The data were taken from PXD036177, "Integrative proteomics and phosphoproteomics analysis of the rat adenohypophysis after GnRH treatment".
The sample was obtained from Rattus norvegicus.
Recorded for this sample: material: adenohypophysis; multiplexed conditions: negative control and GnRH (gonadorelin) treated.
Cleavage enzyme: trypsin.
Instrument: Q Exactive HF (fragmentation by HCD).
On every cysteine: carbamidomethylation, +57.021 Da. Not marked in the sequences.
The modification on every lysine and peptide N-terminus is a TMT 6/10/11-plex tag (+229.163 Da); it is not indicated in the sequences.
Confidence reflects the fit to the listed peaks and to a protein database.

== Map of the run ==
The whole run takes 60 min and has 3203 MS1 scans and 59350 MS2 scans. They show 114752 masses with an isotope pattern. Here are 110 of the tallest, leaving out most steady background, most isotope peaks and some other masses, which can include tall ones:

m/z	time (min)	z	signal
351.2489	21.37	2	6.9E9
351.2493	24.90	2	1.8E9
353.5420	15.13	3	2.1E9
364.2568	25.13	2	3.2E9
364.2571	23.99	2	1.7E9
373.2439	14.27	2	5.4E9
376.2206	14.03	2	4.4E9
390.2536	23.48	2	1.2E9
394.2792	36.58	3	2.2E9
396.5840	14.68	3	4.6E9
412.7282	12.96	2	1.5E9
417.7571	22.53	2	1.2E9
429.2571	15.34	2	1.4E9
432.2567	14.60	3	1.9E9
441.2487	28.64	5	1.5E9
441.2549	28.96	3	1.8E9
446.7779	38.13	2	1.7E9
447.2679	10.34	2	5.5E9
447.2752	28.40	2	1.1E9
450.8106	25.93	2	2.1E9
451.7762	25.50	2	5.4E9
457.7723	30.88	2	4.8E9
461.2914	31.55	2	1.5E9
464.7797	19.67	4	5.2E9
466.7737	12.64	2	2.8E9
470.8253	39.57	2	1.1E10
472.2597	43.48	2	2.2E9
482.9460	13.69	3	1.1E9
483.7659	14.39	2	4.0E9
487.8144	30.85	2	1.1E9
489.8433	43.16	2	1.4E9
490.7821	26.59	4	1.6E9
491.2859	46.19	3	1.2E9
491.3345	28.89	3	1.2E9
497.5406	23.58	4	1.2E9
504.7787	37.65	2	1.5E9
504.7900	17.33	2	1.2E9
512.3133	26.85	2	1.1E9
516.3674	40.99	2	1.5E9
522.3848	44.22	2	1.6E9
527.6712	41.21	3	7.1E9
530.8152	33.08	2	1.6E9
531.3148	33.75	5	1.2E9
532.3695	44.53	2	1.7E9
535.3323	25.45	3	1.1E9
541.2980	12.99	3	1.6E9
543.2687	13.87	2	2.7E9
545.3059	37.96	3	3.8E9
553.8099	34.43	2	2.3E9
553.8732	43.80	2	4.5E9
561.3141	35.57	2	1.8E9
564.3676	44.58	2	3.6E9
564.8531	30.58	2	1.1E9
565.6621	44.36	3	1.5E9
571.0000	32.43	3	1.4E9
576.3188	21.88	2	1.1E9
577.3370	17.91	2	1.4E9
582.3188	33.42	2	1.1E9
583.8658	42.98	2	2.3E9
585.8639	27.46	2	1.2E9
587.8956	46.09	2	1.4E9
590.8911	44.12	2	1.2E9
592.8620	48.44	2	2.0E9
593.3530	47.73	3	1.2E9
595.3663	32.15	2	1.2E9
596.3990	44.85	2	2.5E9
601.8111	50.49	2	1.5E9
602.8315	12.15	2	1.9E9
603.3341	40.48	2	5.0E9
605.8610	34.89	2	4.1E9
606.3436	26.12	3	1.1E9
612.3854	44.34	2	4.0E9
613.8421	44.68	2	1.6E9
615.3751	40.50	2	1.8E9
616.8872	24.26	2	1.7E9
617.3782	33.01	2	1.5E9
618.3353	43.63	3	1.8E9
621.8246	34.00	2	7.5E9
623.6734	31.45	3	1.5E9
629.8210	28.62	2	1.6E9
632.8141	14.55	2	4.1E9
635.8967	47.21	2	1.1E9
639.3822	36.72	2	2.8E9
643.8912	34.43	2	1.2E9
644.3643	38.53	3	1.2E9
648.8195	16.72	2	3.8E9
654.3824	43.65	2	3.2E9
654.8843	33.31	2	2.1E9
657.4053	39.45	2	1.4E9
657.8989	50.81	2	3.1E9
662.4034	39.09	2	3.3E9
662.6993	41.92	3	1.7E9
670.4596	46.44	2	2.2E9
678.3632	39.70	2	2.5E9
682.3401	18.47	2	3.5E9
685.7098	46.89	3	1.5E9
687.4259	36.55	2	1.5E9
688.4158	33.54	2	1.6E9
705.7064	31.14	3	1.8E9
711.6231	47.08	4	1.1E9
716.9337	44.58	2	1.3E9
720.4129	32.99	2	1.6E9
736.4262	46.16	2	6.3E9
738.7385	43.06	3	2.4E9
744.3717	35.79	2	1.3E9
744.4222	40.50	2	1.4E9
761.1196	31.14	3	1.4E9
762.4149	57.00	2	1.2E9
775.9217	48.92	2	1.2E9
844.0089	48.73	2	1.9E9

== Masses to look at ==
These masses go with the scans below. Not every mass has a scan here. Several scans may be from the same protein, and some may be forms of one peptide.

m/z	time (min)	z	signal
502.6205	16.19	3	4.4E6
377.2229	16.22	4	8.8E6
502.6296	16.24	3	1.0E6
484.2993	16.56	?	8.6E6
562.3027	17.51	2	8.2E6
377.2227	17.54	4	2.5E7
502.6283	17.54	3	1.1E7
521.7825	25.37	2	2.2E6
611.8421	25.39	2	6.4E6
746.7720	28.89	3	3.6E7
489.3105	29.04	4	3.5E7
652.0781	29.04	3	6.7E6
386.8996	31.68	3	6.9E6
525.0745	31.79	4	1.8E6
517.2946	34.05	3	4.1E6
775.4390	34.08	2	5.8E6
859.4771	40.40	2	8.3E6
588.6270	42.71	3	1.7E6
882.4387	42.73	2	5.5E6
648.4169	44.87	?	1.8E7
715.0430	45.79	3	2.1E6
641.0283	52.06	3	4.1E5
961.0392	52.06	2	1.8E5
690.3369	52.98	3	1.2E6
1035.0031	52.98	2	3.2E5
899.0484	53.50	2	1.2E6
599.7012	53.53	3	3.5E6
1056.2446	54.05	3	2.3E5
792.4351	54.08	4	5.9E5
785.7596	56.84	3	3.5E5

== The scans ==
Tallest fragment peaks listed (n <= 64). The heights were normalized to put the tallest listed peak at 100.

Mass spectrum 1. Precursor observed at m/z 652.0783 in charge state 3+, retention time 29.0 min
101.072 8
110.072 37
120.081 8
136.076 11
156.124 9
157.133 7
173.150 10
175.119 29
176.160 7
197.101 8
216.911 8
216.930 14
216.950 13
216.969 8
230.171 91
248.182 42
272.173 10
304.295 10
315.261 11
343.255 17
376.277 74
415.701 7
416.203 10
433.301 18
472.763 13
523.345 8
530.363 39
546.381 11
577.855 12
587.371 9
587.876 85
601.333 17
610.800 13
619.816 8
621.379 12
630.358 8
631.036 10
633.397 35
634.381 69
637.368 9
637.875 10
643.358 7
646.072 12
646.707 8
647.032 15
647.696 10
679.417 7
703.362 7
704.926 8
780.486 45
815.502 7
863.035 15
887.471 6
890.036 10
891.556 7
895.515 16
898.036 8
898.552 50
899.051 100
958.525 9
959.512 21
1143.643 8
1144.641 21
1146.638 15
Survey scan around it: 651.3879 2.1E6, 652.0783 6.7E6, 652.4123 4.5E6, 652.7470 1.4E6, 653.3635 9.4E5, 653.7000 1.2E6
Ranked matches:
1) KKDDSFLGK 0.98
Source protein: Alpha-parvin (Parva, Q9HB97)
Explained peaks:
ion	m/z
F immonium	120.081
cleaved tag	230.171
y1	376.277
y2	433.301
b3^2	530.363
y3	546.381
b4^2	587.876
precursor-18^3	646.072
b6^2	704.926
y5	780.486
y6	895.515

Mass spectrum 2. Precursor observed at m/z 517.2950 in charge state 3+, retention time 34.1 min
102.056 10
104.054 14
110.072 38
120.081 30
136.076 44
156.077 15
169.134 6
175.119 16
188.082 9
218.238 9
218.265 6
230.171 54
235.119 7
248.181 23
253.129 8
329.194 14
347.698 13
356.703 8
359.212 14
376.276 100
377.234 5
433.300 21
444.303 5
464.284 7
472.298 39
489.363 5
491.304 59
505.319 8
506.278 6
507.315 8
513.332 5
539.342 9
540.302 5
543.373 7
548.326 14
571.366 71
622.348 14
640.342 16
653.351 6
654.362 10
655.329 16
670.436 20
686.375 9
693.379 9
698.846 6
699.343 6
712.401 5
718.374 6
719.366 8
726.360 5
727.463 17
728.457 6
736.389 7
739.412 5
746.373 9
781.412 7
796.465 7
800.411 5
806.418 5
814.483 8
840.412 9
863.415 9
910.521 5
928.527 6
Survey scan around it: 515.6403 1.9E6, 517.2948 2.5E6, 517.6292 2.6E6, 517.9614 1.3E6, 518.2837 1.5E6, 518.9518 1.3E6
Ranked matches:
1) EIVVGSNMDK 0.99
Source protein: Cyclin-dependent kinase 11B (Cdk11b, D4A3G2)
Explained peaks:
ion	m/z
E immonium	102.056
M immonium	104.054
cleaved tag	230.171
b1	359.212
y1	376.276
a2	444.303
b2	472.298
y2	491.304
a3	543.373
b3	571.366
y3	622.348
b4	670.436
y4-18	718.374
y4-17	719.366
b5	727.463
y4	736.389
b6-18	796.465
b6	814.483
y6-17	863.415
b7-18	910.521
b7	928.527

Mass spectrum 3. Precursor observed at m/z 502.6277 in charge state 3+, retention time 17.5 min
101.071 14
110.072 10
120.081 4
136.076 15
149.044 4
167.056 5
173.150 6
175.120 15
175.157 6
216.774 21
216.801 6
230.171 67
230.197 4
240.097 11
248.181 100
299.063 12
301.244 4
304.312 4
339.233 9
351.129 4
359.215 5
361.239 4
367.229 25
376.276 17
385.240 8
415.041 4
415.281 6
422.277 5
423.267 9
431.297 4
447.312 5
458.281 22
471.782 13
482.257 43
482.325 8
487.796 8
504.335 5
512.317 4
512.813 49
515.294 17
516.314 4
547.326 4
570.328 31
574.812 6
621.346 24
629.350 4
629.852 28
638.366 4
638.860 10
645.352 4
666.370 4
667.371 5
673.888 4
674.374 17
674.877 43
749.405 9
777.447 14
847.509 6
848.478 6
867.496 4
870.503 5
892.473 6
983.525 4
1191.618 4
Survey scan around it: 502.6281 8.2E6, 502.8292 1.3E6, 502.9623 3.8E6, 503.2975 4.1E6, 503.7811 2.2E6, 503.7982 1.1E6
Ranked matches:
1) HDAPARRGQLR 0.85
Source protein: Kelch-like family member 35 (Klhl35, A0ABK0LIA3)
Explained peaks:
ion	m/z
Q immonium	101.071
H immonium	110.072
y1	175.120
cleaved tag	230.171
a1	339.233
b1	367.229
b2	482.257
y9^2	512.813
y10^2	570.328
b10^2	666.370

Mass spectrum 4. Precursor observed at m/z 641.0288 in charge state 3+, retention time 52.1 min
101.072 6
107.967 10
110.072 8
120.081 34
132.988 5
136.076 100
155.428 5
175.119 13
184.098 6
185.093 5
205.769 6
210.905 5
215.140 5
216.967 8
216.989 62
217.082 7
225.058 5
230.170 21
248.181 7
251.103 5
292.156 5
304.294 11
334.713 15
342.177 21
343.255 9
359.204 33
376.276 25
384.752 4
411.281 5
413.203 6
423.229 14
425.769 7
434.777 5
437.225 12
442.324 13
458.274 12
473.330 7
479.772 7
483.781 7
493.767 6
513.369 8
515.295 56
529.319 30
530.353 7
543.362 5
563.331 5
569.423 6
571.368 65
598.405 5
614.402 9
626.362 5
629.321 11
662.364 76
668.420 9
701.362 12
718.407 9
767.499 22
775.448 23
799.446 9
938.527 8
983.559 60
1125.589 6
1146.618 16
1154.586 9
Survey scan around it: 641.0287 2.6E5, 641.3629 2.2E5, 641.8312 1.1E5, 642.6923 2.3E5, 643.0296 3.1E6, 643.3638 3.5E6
Ranked matches:
1) LVEPVTDYLFGVPSR 0.99
Source protein: Platelet-derived growth factor receptor beta (Pdgfrb, Q05030)
Explained peaks:
ion	m/z
F immonium	120.081
Y immonium	136.076
y1	175.119
internal-PS	185.093
internal-TD	217.082
cleaved tag	230.170
y3-17	342.177
b1	343.255
y3	359.204
internal-PVTD	413.203
b2	442.324
y4	458.274
y5	515.295
b3	571.368
y6	662.364
b4	668.420
y7	775.448
b7	983.559
b8	1146.618
y10	1154.586

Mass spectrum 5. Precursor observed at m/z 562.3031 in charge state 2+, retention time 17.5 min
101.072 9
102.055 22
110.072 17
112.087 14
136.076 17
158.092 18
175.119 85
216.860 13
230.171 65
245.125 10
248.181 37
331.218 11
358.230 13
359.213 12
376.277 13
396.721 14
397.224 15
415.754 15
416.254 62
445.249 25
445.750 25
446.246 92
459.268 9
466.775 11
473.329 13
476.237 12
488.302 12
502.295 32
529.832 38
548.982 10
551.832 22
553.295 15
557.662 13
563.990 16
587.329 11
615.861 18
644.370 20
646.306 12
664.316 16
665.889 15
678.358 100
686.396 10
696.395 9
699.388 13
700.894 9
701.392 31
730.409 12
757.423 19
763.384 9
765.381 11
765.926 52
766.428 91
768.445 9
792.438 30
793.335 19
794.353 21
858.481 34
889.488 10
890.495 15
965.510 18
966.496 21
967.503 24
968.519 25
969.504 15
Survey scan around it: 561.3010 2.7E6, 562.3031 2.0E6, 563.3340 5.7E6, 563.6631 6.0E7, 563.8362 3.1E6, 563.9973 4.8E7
Ranked matches:
1) TDPVGYSR 0.95
Source protein: Chemerin-like receptor 1 (Cmklr1, O35786)
Explained peaks:
ion	m/z
R-17 immonium	112.087
Y immonium	136.076
y1-17	158.092
y1	175.119
cleaved tag	230.171
y2-17	245.125
b1	331.218
b2	446.246
precursor-18^2	553.295
y6	678.358
b5	699.388

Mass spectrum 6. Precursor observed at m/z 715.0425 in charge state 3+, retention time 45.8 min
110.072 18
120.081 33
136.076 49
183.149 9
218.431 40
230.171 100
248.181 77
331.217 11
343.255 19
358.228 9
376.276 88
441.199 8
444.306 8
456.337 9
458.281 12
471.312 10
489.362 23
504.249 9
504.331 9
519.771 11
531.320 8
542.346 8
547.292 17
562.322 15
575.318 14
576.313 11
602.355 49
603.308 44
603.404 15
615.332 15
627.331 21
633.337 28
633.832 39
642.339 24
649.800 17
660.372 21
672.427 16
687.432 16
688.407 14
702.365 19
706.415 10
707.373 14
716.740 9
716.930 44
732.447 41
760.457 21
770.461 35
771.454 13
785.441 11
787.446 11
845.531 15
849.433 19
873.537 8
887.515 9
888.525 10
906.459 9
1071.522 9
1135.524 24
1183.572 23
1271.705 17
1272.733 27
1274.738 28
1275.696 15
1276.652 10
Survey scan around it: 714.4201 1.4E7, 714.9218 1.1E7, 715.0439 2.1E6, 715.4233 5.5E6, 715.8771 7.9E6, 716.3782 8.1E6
Ranked matches:
1) VGNDSFGNN(+0.98)YIENLK 0.55
2) VGNDSFGN(+0.98)NYIENLK 0.45
The fragments leave the site open.
Source protein: Ribokinase (Rbks, D3ZVU4)
Explained peaks, assuming the first:
ion	m/z
F immonium	120.081
Y immonium	136.076
cleaved tag	230.171
y1	376.276
y2	489.362
y7^2	562.322
y3	603.404
b4	615.332
b5	702.365
y4	732.447
y5	845.531
b6	849.433
b7	906.459
b9	1135.524

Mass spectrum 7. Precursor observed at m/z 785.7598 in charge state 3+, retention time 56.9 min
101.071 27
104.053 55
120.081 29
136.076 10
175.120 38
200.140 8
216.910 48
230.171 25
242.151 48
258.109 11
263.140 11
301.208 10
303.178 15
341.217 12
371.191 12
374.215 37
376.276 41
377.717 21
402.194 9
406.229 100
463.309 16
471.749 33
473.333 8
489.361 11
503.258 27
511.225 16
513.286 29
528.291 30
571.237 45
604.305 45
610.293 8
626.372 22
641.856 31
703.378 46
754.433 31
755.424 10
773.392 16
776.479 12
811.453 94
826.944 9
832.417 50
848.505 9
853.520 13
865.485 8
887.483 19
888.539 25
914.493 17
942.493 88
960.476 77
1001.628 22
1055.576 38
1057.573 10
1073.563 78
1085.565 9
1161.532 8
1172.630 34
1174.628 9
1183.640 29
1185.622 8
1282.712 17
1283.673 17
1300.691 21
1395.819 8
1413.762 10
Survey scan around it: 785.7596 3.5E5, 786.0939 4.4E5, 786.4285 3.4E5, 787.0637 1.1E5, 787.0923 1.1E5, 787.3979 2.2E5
Ranked matches:
1) APDLQGMLQVLQEVTEAQR 0.99
Source protein: Similar to 9230105E10Rik protein (Trim5, F7FKX1)
Explained peaks:
ion	m/z
Q immonium	101.071
M immonium	104.053
y1	175.120
cleaved tag	230.171
internal-LQ	242.151
internal-QE	258.109
b1	301.208
y2	303.178
internal-LQV	341.217
internal-LQE	371.191
y3	374.215
y4	503.258
b3	513.286
y5	604.305
b4	626.372
y6	703.378
b5	754.433
b6	811.453
y7	832.417
a7	914.493
b7	942.493
y8	960.476
b8	1055.576
y9	1073.563
y10	1172.630
b9	1183.640
b10	1282.712
y11-17	1283.673
y11	1300.691
y12	1413.762

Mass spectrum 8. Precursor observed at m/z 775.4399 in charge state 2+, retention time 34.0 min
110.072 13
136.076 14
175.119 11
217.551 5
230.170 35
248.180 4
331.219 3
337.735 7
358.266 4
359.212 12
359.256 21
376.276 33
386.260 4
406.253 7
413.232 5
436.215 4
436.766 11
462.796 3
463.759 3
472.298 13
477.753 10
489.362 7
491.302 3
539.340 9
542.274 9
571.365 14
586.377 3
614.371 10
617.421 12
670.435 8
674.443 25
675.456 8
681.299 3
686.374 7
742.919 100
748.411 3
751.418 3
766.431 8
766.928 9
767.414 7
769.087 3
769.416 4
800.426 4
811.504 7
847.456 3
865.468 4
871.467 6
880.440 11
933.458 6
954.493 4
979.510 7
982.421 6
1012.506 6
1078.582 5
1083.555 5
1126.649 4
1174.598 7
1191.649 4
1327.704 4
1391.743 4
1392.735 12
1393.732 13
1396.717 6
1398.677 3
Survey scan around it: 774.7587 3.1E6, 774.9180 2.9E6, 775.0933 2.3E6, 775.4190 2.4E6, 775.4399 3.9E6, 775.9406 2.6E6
Same neutral mass as scan 2, at another charge and at about the same time. Shared peaks include scan 2's b1, b2, b3, b4, y1 and y2.
Ranked matches:
1) EIVVGSNMDK 0.99
Source protein: Cyclin-dependent kinase 11B (Cdk11b, D4A3G2)
Explained peaks:
ion	m/z
cleaved tag	230.170
a1	331.219
y1-18	358.266
b1	359.212
y1	376.276
b2	472.298
y2	491.302
b3	571.365
b4	670.435
precursor-18^2	766.431
precursor-17^2	766.928
y6	880.440
y7	979.510
y8	1078.582
b9	1174.598

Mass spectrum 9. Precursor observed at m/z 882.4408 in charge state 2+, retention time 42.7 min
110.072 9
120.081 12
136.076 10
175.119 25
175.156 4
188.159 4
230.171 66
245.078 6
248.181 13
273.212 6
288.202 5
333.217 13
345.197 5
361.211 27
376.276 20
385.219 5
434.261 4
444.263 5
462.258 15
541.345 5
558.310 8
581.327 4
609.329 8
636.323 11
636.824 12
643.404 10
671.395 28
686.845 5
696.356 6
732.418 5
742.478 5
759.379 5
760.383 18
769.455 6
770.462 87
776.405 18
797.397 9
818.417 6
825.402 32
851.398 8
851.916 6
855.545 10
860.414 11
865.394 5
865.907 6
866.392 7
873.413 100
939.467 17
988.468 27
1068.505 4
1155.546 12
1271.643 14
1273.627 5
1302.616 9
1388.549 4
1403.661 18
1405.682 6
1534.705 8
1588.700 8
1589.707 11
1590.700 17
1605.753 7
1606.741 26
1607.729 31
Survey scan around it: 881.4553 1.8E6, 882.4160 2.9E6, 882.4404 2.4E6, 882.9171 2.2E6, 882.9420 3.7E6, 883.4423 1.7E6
Ranked matches:
1) MTFSEYPYNNLR 0.99
Source protein: Cyclin-dependent kinase 11B (Cdk11b, D4A3G2)
Explained peaks:
ion	m/z
F immonium	120.081
Y immonium	136.076
y1	175.119
cleaved tag	230.171
y2	288.202
a1	333.217
b1	361.211
y3-17	385.219
a2	434.261
b2	462.258
a3	581.327
b3	609.329
b4	696.356
y6-17	759.379
y6	776.405
b5	825.402
y7	939.467
b6	988.468
y8	1068.505
y9	1155.546
y10	1302.616
y11	1403.661

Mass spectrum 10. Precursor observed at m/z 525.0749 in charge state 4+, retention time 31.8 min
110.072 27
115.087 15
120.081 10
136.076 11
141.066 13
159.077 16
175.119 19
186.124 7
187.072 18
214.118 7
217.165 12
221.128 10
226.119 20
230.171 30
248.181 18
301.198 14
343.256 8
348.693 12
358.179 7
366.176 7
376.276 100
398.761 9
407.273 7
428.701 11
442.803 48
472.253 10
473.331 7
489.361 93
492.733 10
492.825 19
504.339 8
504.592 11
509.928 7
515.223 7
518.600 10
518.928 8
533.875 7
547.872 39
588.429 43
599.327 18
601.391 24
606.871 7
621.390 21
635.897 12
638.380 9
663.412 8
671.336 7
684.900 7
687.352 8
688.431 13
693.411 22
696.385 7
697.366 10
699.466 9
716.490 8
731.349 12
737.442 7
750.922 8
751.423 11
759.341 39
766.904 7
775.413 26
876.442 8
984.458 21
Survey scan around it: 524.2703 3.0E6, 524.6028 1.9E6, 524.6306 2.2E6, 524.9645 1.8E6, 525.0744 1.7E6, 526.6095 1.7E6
Ranked matches:
1) SKPIPIM(+15.99)PASPQK 0.99
Source protein: Dynamin-1-like protein (Dnm1l, O35303)
Explained peaks:
ion	m/z
cleaved tag	230.171
y3^2	301.198
internal-PIM(+15.99)	358.179
y1	376.276
b4^2	442.803
y2	504.339
b6^2	547.872
y3	601.391
b7^2	621.390
y4	688.431

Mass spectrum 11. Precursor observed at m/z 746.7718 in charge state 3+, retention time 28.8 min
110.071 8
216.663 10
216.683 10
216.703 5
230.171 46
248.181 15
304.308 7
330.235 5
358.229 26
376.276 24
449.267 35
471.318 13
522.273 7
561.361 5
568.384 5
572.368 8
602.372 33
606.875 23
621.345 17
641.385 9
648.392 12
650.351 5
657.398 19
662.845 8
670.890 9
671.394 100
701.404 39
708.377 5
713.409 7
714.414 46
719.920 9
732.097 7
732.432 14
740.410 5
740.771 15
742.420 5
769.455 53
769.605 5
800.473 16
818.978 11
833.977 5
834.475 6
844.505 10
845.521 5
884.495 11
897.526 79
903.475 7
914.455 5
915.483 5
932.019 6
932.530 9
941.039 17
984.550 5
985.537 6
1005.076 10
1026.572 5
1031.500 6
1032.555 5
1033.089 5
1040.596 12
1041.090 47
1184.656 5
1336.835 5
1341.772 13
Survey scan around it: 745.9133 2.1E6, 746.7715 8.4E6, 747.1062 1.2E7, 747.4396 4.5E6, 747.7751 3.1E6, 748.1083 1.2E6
Ranked matches: no reliable match

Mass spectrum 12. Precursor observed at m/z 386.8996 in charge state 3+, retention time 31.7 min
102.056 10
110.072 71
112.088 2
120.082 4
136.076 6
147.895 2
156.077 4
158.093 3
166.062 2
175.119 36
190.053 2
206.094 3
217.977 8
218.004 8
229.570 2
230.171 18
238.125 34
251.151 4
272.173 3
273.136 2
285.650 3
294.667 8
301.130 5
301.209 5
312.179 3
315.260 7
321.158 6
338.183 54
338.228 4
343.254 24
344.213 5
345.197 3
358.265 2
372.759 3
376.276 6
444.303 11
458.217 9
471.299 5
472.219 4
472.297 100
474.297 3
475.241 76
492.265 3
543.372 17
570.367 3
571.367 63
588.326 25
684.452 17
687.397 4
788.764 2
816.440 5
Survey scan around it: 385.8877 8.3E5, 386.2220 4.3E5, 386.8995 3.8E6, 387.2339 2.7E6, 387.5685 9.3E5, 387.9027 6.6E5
Ranked matches:
1) LEVLHYR 0.99
Source protein: Sphingomyelin phosphodiesterase 4 (Smpd4, A0A8I6B4V4)
Explained peaks:
ion	m/z
E immonium	102.056
H immonium	110.072
R-17 immonium	112.088
Y immonium	136.076
y1-17	158.093
y1	175.119
cleaved tag	230.171
y3^2	238.125
internal-LH	251.151
internal-HY-28	273.136
y4^2	294.667
internal-HY	301.130
a1	315.260
y2-17	321.158
y2	338.183
b1	343.254
a2	444.303
y3-17	458.217
b2	472.297
y3	475.241
a3	543.372
b3	571.367
y4	588.326
b4	684.452
y5	687.397
y6	816.440

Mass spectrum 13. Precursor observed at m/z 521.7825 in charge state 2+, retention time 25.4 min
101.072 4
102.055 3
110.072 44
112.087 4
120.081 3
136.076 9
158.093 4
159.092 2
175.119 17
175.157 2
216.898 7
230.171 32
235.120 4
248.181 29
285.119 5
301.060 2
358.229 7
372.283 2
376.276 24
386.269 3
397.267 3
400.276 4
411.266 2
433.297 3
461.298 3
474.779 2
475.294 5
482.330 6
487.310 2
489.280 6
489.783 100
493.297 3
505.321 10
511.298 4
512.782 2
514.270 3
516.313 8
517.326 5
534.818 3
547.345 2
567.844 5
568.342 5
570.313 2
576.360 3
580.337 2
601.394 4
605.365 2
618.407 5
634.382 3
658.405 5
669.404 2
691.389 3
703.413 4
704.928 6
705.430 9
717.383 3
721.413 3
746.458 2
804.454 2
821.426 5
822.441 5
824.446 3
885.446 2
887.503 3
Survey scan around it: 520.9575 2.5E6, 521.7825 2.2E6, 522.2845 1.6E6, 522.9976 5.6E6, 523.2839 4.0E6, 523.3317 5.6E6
Ranked matches:
1) GIFSSM(+15.99)R 0.90
Source protein: APC membrane recruitment protein 2 (Amer2, A0A0G2JWK6)
Explained peaks:
ion	m/z
R-17 immonium	112.087
F immonium	120.081
y1-17	158.093
y1	175.119
cleaved tag	230.171
a2	372.283
b2	400.276
precursor-64^2	489.783
precursor-18^2	512.782
b3	547.345
b4	634.382
b5	721.413

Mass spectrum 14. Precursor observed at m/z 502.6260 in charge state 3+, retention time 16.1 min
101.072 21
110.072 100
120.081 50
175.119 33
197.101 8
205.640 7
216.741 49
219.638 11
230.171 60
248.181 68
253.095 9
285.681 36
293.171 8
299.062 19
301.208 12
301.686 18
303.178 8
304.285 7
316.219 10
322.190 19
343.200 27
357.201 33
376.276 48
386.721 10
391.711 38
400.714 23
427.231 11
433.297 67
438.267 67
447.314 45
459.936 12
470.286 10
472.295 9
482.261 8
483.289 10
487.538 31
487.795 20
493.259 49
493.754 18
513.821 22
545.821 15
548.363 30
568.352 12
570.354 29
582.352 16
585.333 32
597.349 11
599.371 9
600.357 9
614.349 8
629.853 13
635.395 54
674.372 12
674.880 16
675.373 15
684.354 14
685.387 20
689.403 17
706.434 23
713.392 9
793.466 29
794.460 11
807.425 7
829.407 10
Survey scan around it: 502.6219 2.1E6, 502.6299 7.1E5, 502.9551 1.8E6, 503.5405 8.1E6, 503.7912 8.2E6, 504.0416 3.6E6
Ranked matches:
1) AHFQSASTAK 0.90
Source protein: Splicing regulator ARVCF (Arvcf, B4F7F3)
Explained peaks:
ion	m/z
Q immonium	101.072
H immonium	110.072
F immonium	120.081
b2^2	219.638
cleaved tag	230.171
b3^2	293.171
b1	301.208
b4^2	357.201
y1	376.276
b5-18^2	391.711
b5^2	400.714
b6-18^2	427.231
b2	438.267
y2	447.314
y3	548.363
b3	585.333
y4	635.395
y5-17	689.403
y5	706.434
b4	713.392
y6	793.466

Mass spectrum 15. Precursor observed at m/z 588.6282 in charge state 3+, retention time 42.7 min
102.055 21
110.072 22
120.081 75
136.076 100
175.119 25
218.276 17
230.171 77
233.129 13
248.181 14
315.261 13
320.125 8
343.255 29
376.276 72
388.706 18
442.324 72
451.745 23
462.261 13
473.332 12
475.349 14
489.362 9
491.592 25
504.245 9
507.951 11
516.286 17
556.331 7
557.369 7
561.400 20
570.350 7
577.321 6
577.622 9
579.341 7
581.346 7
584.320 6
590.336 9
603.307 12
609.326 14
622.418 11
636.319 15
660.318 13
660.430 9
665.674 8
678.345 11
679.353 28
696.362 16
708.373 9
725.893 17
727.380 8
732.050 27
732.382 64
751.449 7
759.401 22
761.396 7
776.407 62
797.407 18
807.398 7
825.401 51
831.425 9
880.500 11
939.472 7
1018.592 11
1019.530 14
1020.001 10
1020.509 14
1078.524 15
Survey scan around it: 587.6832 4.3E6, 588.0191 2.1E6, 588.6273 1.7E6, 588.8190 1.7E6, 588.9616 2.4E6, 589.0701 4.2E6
The same neutral mass as scan 9, at another charge and at about the same time. Recurring here: that scan's b2, b3, b4, b5, y1, y6 and y7.
Ranked matches:
1) MTFSEYPYNNLR 0.99
Source protein: Cyclin-dependent kinase 11B (Cdk11b, D4A3G2)
Explained peaks:
ion	m/z
E immonium	102.055
F immonium	120.081
Y immonium	136.076
y1	175.119
cleaved tag	230.171
y6^2	388.706
b2	462.261
y4	516.286
b3	609.326
b4-18	678.345
y5	679.353
b4	696.362
y6	776.407
a5	797.407
b5-18	807.398
b5	825.401
y7	939.472

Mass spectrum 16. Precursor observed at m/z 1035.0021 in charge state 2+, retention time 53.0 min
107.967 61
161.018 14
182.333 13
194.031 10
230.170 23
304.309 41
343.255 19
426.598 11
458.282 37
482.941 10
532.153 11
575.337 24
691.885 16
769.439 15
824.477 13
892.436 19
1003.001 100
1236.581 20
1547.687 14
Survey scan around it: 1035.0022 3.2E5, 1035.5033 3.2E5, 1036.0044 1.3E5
Ranked matches:
1) LDLM(+15.99)DAGTDAMDVLMGR 0.90
Source protein: Dynamin-1-like protein (Dnm1l, O35303)
Explained peaks:
ion	m/z
cleaved tag	230.170
b1	343.255
b2	458.282
y5	575.337
y8	892.436
precursor-64^2	1003.001
y12	1236.581

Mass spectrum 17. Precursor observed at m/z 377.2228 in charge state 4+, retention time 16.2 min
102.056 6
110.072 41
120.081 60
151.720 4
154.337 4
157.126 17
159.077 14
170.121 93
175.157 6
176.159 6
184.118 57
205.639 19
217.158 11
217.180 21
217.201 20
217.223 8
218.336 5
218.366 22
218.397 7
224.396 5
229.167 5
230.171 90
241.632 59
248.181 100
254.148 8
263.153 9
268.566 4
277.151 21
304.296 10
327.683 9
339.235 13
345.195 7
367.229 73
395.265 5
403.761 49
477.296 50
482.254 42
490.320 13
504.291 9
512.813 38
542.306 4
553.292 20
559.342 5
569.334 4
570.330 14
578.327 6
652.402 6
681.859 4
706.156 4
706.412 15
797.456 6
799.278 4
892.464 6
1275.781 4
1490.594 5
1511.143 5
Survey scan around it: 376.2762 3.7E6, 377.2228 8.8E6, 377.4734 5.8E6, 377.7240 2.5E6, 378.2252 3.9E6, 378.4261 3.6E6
The same neutral mass as scan 3, at another charge. Recurring here: scan 3's b1, b2, y9^2 and y10^2.
Ranked matches:
1) HDAPARRGQLR 0.90
Source protein: Kelch-like family member 35 (Klhl35, A0ABK0LIA3)
Explained peaks:
ion	m/z
H immonium	110.072
b1^2	184.118
cleaved tag	230.171
b2^2	241.632
b3^2	277.151
a1	339.235
b7^3	345.195
b1	367.229
y8^2	477.296
b2	482.254
y9-17^2	504.291
y9^2	512.813
b3	553.292
y10^2	570.330

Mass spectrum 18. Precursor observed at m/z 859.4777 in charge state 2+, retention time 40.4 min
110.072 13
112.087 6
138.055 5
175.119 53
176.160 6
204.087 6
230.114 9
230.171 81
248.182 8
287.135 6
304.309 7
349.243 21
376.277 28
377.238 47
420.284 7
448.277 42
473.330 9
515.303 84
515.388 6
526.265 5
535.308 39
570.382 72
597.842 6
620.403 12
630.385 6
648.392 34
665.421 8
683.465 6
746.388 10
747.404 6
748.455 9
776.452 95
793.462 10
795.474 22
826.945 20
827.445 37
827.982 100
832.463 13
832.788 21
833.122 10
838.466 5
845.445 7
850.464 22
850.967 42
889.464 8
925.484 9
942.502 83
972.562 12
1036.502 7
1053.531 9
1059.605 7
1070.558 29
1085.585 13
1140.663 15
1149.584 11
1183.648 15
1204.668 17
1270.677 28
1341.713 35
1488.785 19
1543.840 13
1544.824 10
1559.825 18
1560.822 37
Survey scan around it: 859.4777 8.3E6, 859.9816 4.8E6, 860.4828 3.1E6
Ranked matches:
1) FASLQPVSNQIER 0.99
Source protein: Ubiquitin carboxyl-terminal hydrolase CYLD (Cyld, Q66H62)
Explained peaks:
ion	m/z
R-17 immonium	112.087
y1	175.119
cleaved tag	230.171
y2-17	287.135
a1	349.243
b1	377.238
a2	420.284
b2	448.277
internal-PVSNQ	526.265
b3	535.308
b4-18	630.385
b4	648.392
a5	748.455
b5	776.452
y7-18	827.445
y7	845.445
precursor-18^2	850.464
precursor-17^2	850.967
y8-17	925.484
y8	942.502
y9-17	1053.531
b8	1059.605
y9	1070.558
y10	1183.648
y11	1270.677
y12	1341.713
b12	1543.840

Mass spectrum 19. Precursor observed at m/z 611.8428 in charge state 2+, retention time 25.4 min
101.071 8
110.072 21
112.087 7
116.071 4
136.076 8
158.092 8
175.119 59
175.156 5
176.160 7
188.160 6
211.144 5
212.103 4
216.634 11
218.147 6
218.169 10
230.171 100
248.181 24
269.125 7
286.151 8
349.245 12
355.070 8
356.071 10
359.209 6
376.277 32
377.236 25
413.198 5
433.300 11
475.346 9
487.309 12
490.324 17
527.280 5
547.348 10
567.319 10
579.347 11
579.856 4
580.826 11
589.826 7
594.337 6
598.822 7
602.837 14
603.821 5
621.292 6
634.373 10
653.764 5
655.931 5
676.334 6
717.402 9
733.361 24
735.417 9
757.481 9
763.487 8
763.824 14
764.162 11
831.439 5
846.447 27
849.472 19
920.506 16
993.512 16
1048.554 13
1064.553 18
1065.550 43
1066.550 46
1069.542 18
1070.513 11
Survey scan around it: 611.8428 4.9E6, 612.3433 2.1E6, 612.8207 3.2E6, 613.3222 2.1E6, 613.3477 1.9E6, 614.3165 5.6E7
Ranked matches:
1) FLGSTNAQR 0.99
Source protein: Mitofusin-1 (Mfn1, Q8R4Z9)
Explained peaks:
ion	m/z
Q immonium	101.071
R-17 immonium	112.087
y1-17	158.092
y1	175.119
cleaved tag	230.171
y2-17	286.151
a1	349.245
b1	377.236
b2	490.324
b3	547.348
precursor-18^2	602.837
b4	634.373
y6	676.334
b5-18	717.402
y7	733.361
b5	735.417
y8	846.447
b6	849.472
b7	920.506
b8	1048.554

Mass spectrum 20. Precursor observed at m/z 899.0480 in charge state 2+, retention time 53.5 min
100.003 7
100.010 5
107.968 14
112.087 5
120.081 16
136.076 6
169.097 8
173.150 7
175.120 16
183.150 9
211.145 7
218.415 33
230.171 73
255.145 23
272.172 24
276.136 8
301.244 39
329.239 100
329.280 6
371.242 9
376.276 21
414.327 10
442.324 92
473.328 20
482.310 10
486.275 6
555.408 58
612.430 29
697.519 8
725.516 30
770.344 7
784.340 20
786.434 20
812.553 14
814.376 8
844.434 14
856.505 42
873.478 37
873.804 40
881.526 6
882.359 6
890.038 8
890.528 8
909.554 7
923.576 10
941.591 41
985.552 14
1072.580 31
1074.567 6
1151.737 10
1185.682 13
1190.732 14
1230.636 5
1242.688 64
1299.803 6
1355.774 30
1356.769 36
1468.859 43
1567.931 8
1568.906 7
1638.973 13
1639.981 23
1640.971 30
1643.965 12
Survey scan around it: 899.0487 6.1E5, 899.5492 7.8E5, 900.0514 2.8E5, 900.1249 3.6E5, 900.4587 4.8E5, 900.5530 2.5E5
Ranked matches:
1) VLLGLSEPIFQVPR 0.99
Source protein: Mitofusin-1 (Mfn1, Q8R4Z9)
Explained peaks:
ion	m/z
R-17 immonium	112.087
F immonium	120.081
y1	175.120
internal-PI-28	183.150
internal-PI	211.145
cleaved tag	230.171
y2-17	255.145
y2	272.172
internal-FQ	276.136
a1	301.244
b1	329.239
y3	371.242
a2	414.327
b2	442.324
internal-PIFQ	486.275
b3	555.408
b4	612.430
a5	697.519
b5	725.516
b6	812.553
y7	856.505
precursor-18^2	890.038
precursor-17^2	890.528
b7-18	923.576
b7	941.591
y8	985.552
y9	1072.580
b9	1151.737
y11	1242.688
y12	1355.774
y12+i	1356.769
y13	1468.859

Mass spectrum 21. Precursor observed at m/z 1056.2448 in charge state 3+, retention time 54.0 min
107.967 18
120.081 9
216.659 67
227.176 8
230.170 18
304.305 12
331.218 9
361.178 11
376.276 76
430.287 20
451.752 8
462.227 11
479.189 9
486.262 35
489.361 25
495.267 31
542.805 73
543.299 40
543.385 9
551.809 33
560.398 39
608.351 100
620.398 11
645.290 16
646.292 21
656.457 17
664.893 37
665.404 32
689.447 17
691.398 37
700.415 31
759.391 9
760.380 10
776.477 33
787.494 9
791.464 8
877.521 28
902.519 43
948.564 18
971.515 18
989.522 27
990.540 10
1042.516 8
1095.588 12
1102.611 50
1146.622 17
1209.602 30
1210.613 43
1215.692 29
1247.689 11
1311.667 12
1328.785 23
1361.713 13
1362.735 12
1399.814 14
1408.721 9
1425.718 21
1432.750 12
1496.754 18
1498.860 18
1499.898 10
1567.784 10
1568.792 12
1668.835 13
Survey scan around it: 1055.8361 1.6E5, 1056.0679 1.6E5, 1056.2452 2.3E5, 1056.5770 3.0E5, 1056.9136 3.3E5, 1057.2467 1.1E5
Ranked matches:
1) FISNPNSIILAVTAANTDM(+15.99)ATSEALK 0.99
Source protein: Dynamin-1-like protein (Dnm1l, O35303)
Explained peaks:
ion	m/z
F immonium	120.081
cleaved tag	230.170
y1	376.276
y2	489.361
y3	560.398
y4	689.447
b4	691.398
y5	776.477
y6	877.521
y7	948.564
b7-18	971.515
b7	989.522
y8	1095.588
b8	1102.611
y9-64	1146.622
y9	1210.613
b9	1215.692
y10	1311.667
b10	1328.785
y11-64	1361.713
b11	1399.814
y11	1425.718
y12-64	1432.750
y12	1496.754
b12	1498.860
y13	1567.784
y13+i	1568.792
y14	1668.835

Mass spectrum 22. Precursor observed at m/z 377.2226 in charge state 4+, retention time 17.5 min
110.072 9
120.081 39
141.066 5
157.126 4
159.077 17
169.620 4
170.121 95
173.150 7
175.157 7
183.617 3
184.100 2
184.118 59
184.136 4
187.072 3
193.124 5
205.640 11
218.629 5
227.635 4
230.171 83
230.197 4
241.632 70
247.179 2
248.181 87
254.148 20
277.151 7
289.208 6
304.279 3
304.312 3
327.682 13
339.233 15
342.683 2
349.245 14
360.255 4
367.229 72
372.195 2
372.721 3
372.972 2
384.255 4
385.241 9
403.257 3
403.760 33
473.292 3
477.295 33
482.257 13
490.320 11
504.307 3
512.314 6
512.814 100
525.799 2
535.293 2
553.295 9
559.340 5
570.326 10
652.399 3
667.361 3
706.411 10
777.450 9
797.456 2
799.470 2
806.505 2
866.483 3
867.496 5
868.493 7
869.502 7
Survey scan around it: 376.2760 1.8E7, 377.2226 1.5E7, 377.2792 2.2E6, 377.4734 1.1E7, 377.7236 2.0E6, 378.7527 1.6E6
Same neutral mass as scan 3, in a different charge state and at about the same time. Shared peaks include that scan's b1, b2, y9^2 and y10^2.
Ranked matches:
1) HDAPARRGQLR 0.90
Source protein: Kelch-like family member 35 (Klhl35, A0ABK0LIA3)
Explained peaks:
ion	m/z
H immonium	110.072
internal-DA-28	159.077
b1^2	184.118
internal-DA	187.072
cleaved tag	230.171
b2^2	241.632
b3^2	277.151
a1	339.233
b1	367.229
precursor-18^4	372.721
precursor-18^4+i	372.972
y8^2	477.295
b2	482.257
y9^2	512.814
b3	553.295
y10^2	570.326

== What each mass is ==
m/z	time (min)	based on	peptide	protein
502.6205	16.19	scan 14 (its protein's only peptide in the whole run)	AHFQSASTAK	Arvcf (rests on one peptide)
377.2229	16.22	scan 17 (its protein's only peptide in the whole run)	HDAPARRGQLR	Klhl35 (rests on one peptide)
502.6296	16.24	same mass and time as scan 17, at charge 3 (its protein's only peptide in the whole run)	HDAPARRGQLR	Klhl35 (rests on one peptide)
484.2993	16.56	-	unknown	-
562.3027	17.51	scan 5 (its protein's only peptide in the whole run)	TDPVGYSR	Cmklr1 (rests on one peptide)
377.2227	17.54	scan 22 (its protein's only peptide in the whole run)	HDAPARRGQLR	Klhl35 (rests on one peptide)
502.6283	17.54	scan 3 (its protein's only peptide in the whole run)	HDAPARRGQLR	Klhl35 (rests on one peptide)
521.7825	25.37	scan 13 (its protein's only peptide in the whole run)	GIFSSM(+15.99)R	Amer2 (rests on one peptide)
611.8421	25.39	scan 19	FLGSTNAQR	Mfn1
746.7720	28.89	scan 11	unknown	-
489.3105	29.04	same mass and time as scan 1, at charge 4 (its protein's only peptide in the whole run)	KKDDSFLGK	Parva (rests on one peptide)
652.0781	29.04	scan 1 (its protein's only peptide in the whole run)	KKDDSFLGK	Parva (rests on one peptide)
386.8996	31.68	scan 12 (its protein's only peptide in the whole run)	LEVLHYR	Smpd4 (rests on one peptide)
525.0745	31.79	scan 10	SKPIPIM(+15.99)PASPQK	Dnm1l
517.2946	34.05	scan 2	EIVVGSNMDK	Cdk11b
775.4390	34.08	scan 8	EIVVGSNMDK	Cdk11b
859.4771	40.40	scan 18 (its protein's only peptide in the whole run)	FASLQPVSNQIER	Cyld (rests on one peptide)
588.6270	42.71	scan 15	MTFSEYPYNNLR	Cdk11b
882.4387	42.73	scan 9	MTFSEYPYNNLR	Cdk11b
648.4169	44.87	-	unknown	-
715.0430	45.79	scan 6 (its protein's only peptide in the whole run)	VGNDSFGNN(+0.98)YIENLK (site uncertain)	Rbks (rests on one peptide)
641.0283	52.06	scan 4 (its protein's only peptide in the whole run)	LVEPVTDYLFGVPSR	Pdgfrb (rests on one peptide)
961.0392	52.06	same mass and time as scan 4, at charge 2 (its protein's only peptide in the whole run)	LVEPVTDYLFGVPSR	Pdgfrb (rests on one peptide)
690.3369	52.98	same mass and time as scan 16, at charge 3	LDLM(+15.99)DAGTDAMDVLMGR	Dnm1l
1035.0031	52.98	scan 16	LDLM(+15.99)DAGTDAMDVLMGR	Dnm1l
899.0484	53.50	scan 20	VLLGLSEPIFQVPR	Mfn1
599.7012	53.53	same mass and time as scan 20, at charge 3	VLLGLSEPIFQVPR	Mfn1
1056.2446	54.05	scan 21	FISNPNSIILAVTAANTDM(+15.99)ATSEALK	Dnm1l
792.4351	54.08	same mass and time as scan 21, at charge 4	FISNPNSIILAVTAANTDM(+15.99)ATSEALK	Dnm1l
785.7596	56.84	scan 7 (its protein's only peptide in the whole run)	APDLQGMLQVLQEVTEAQR	Trim5 (rests on one peptide)

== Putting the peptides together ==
- Scans 2, 8, 9 and 15: 2 peptides of Cyclin-dependent kinase 11B (Cdk11b, D4A3G2). These scans cover residues 491-500 and 663-674 of its 784 residues.
- Scans 10, 16 and 21: 3 peptides of Dynamin-1-like protein (Dnm1l, O35303). These scans cover residues 186-211, 230-246 and 626-638 of its 755 residues.
- Scans 19 and 20: 2 peptides of Mitofusin-1 (Mfn1, Q8R4Z9). These scans cover residues 535-557 of its 741 residues.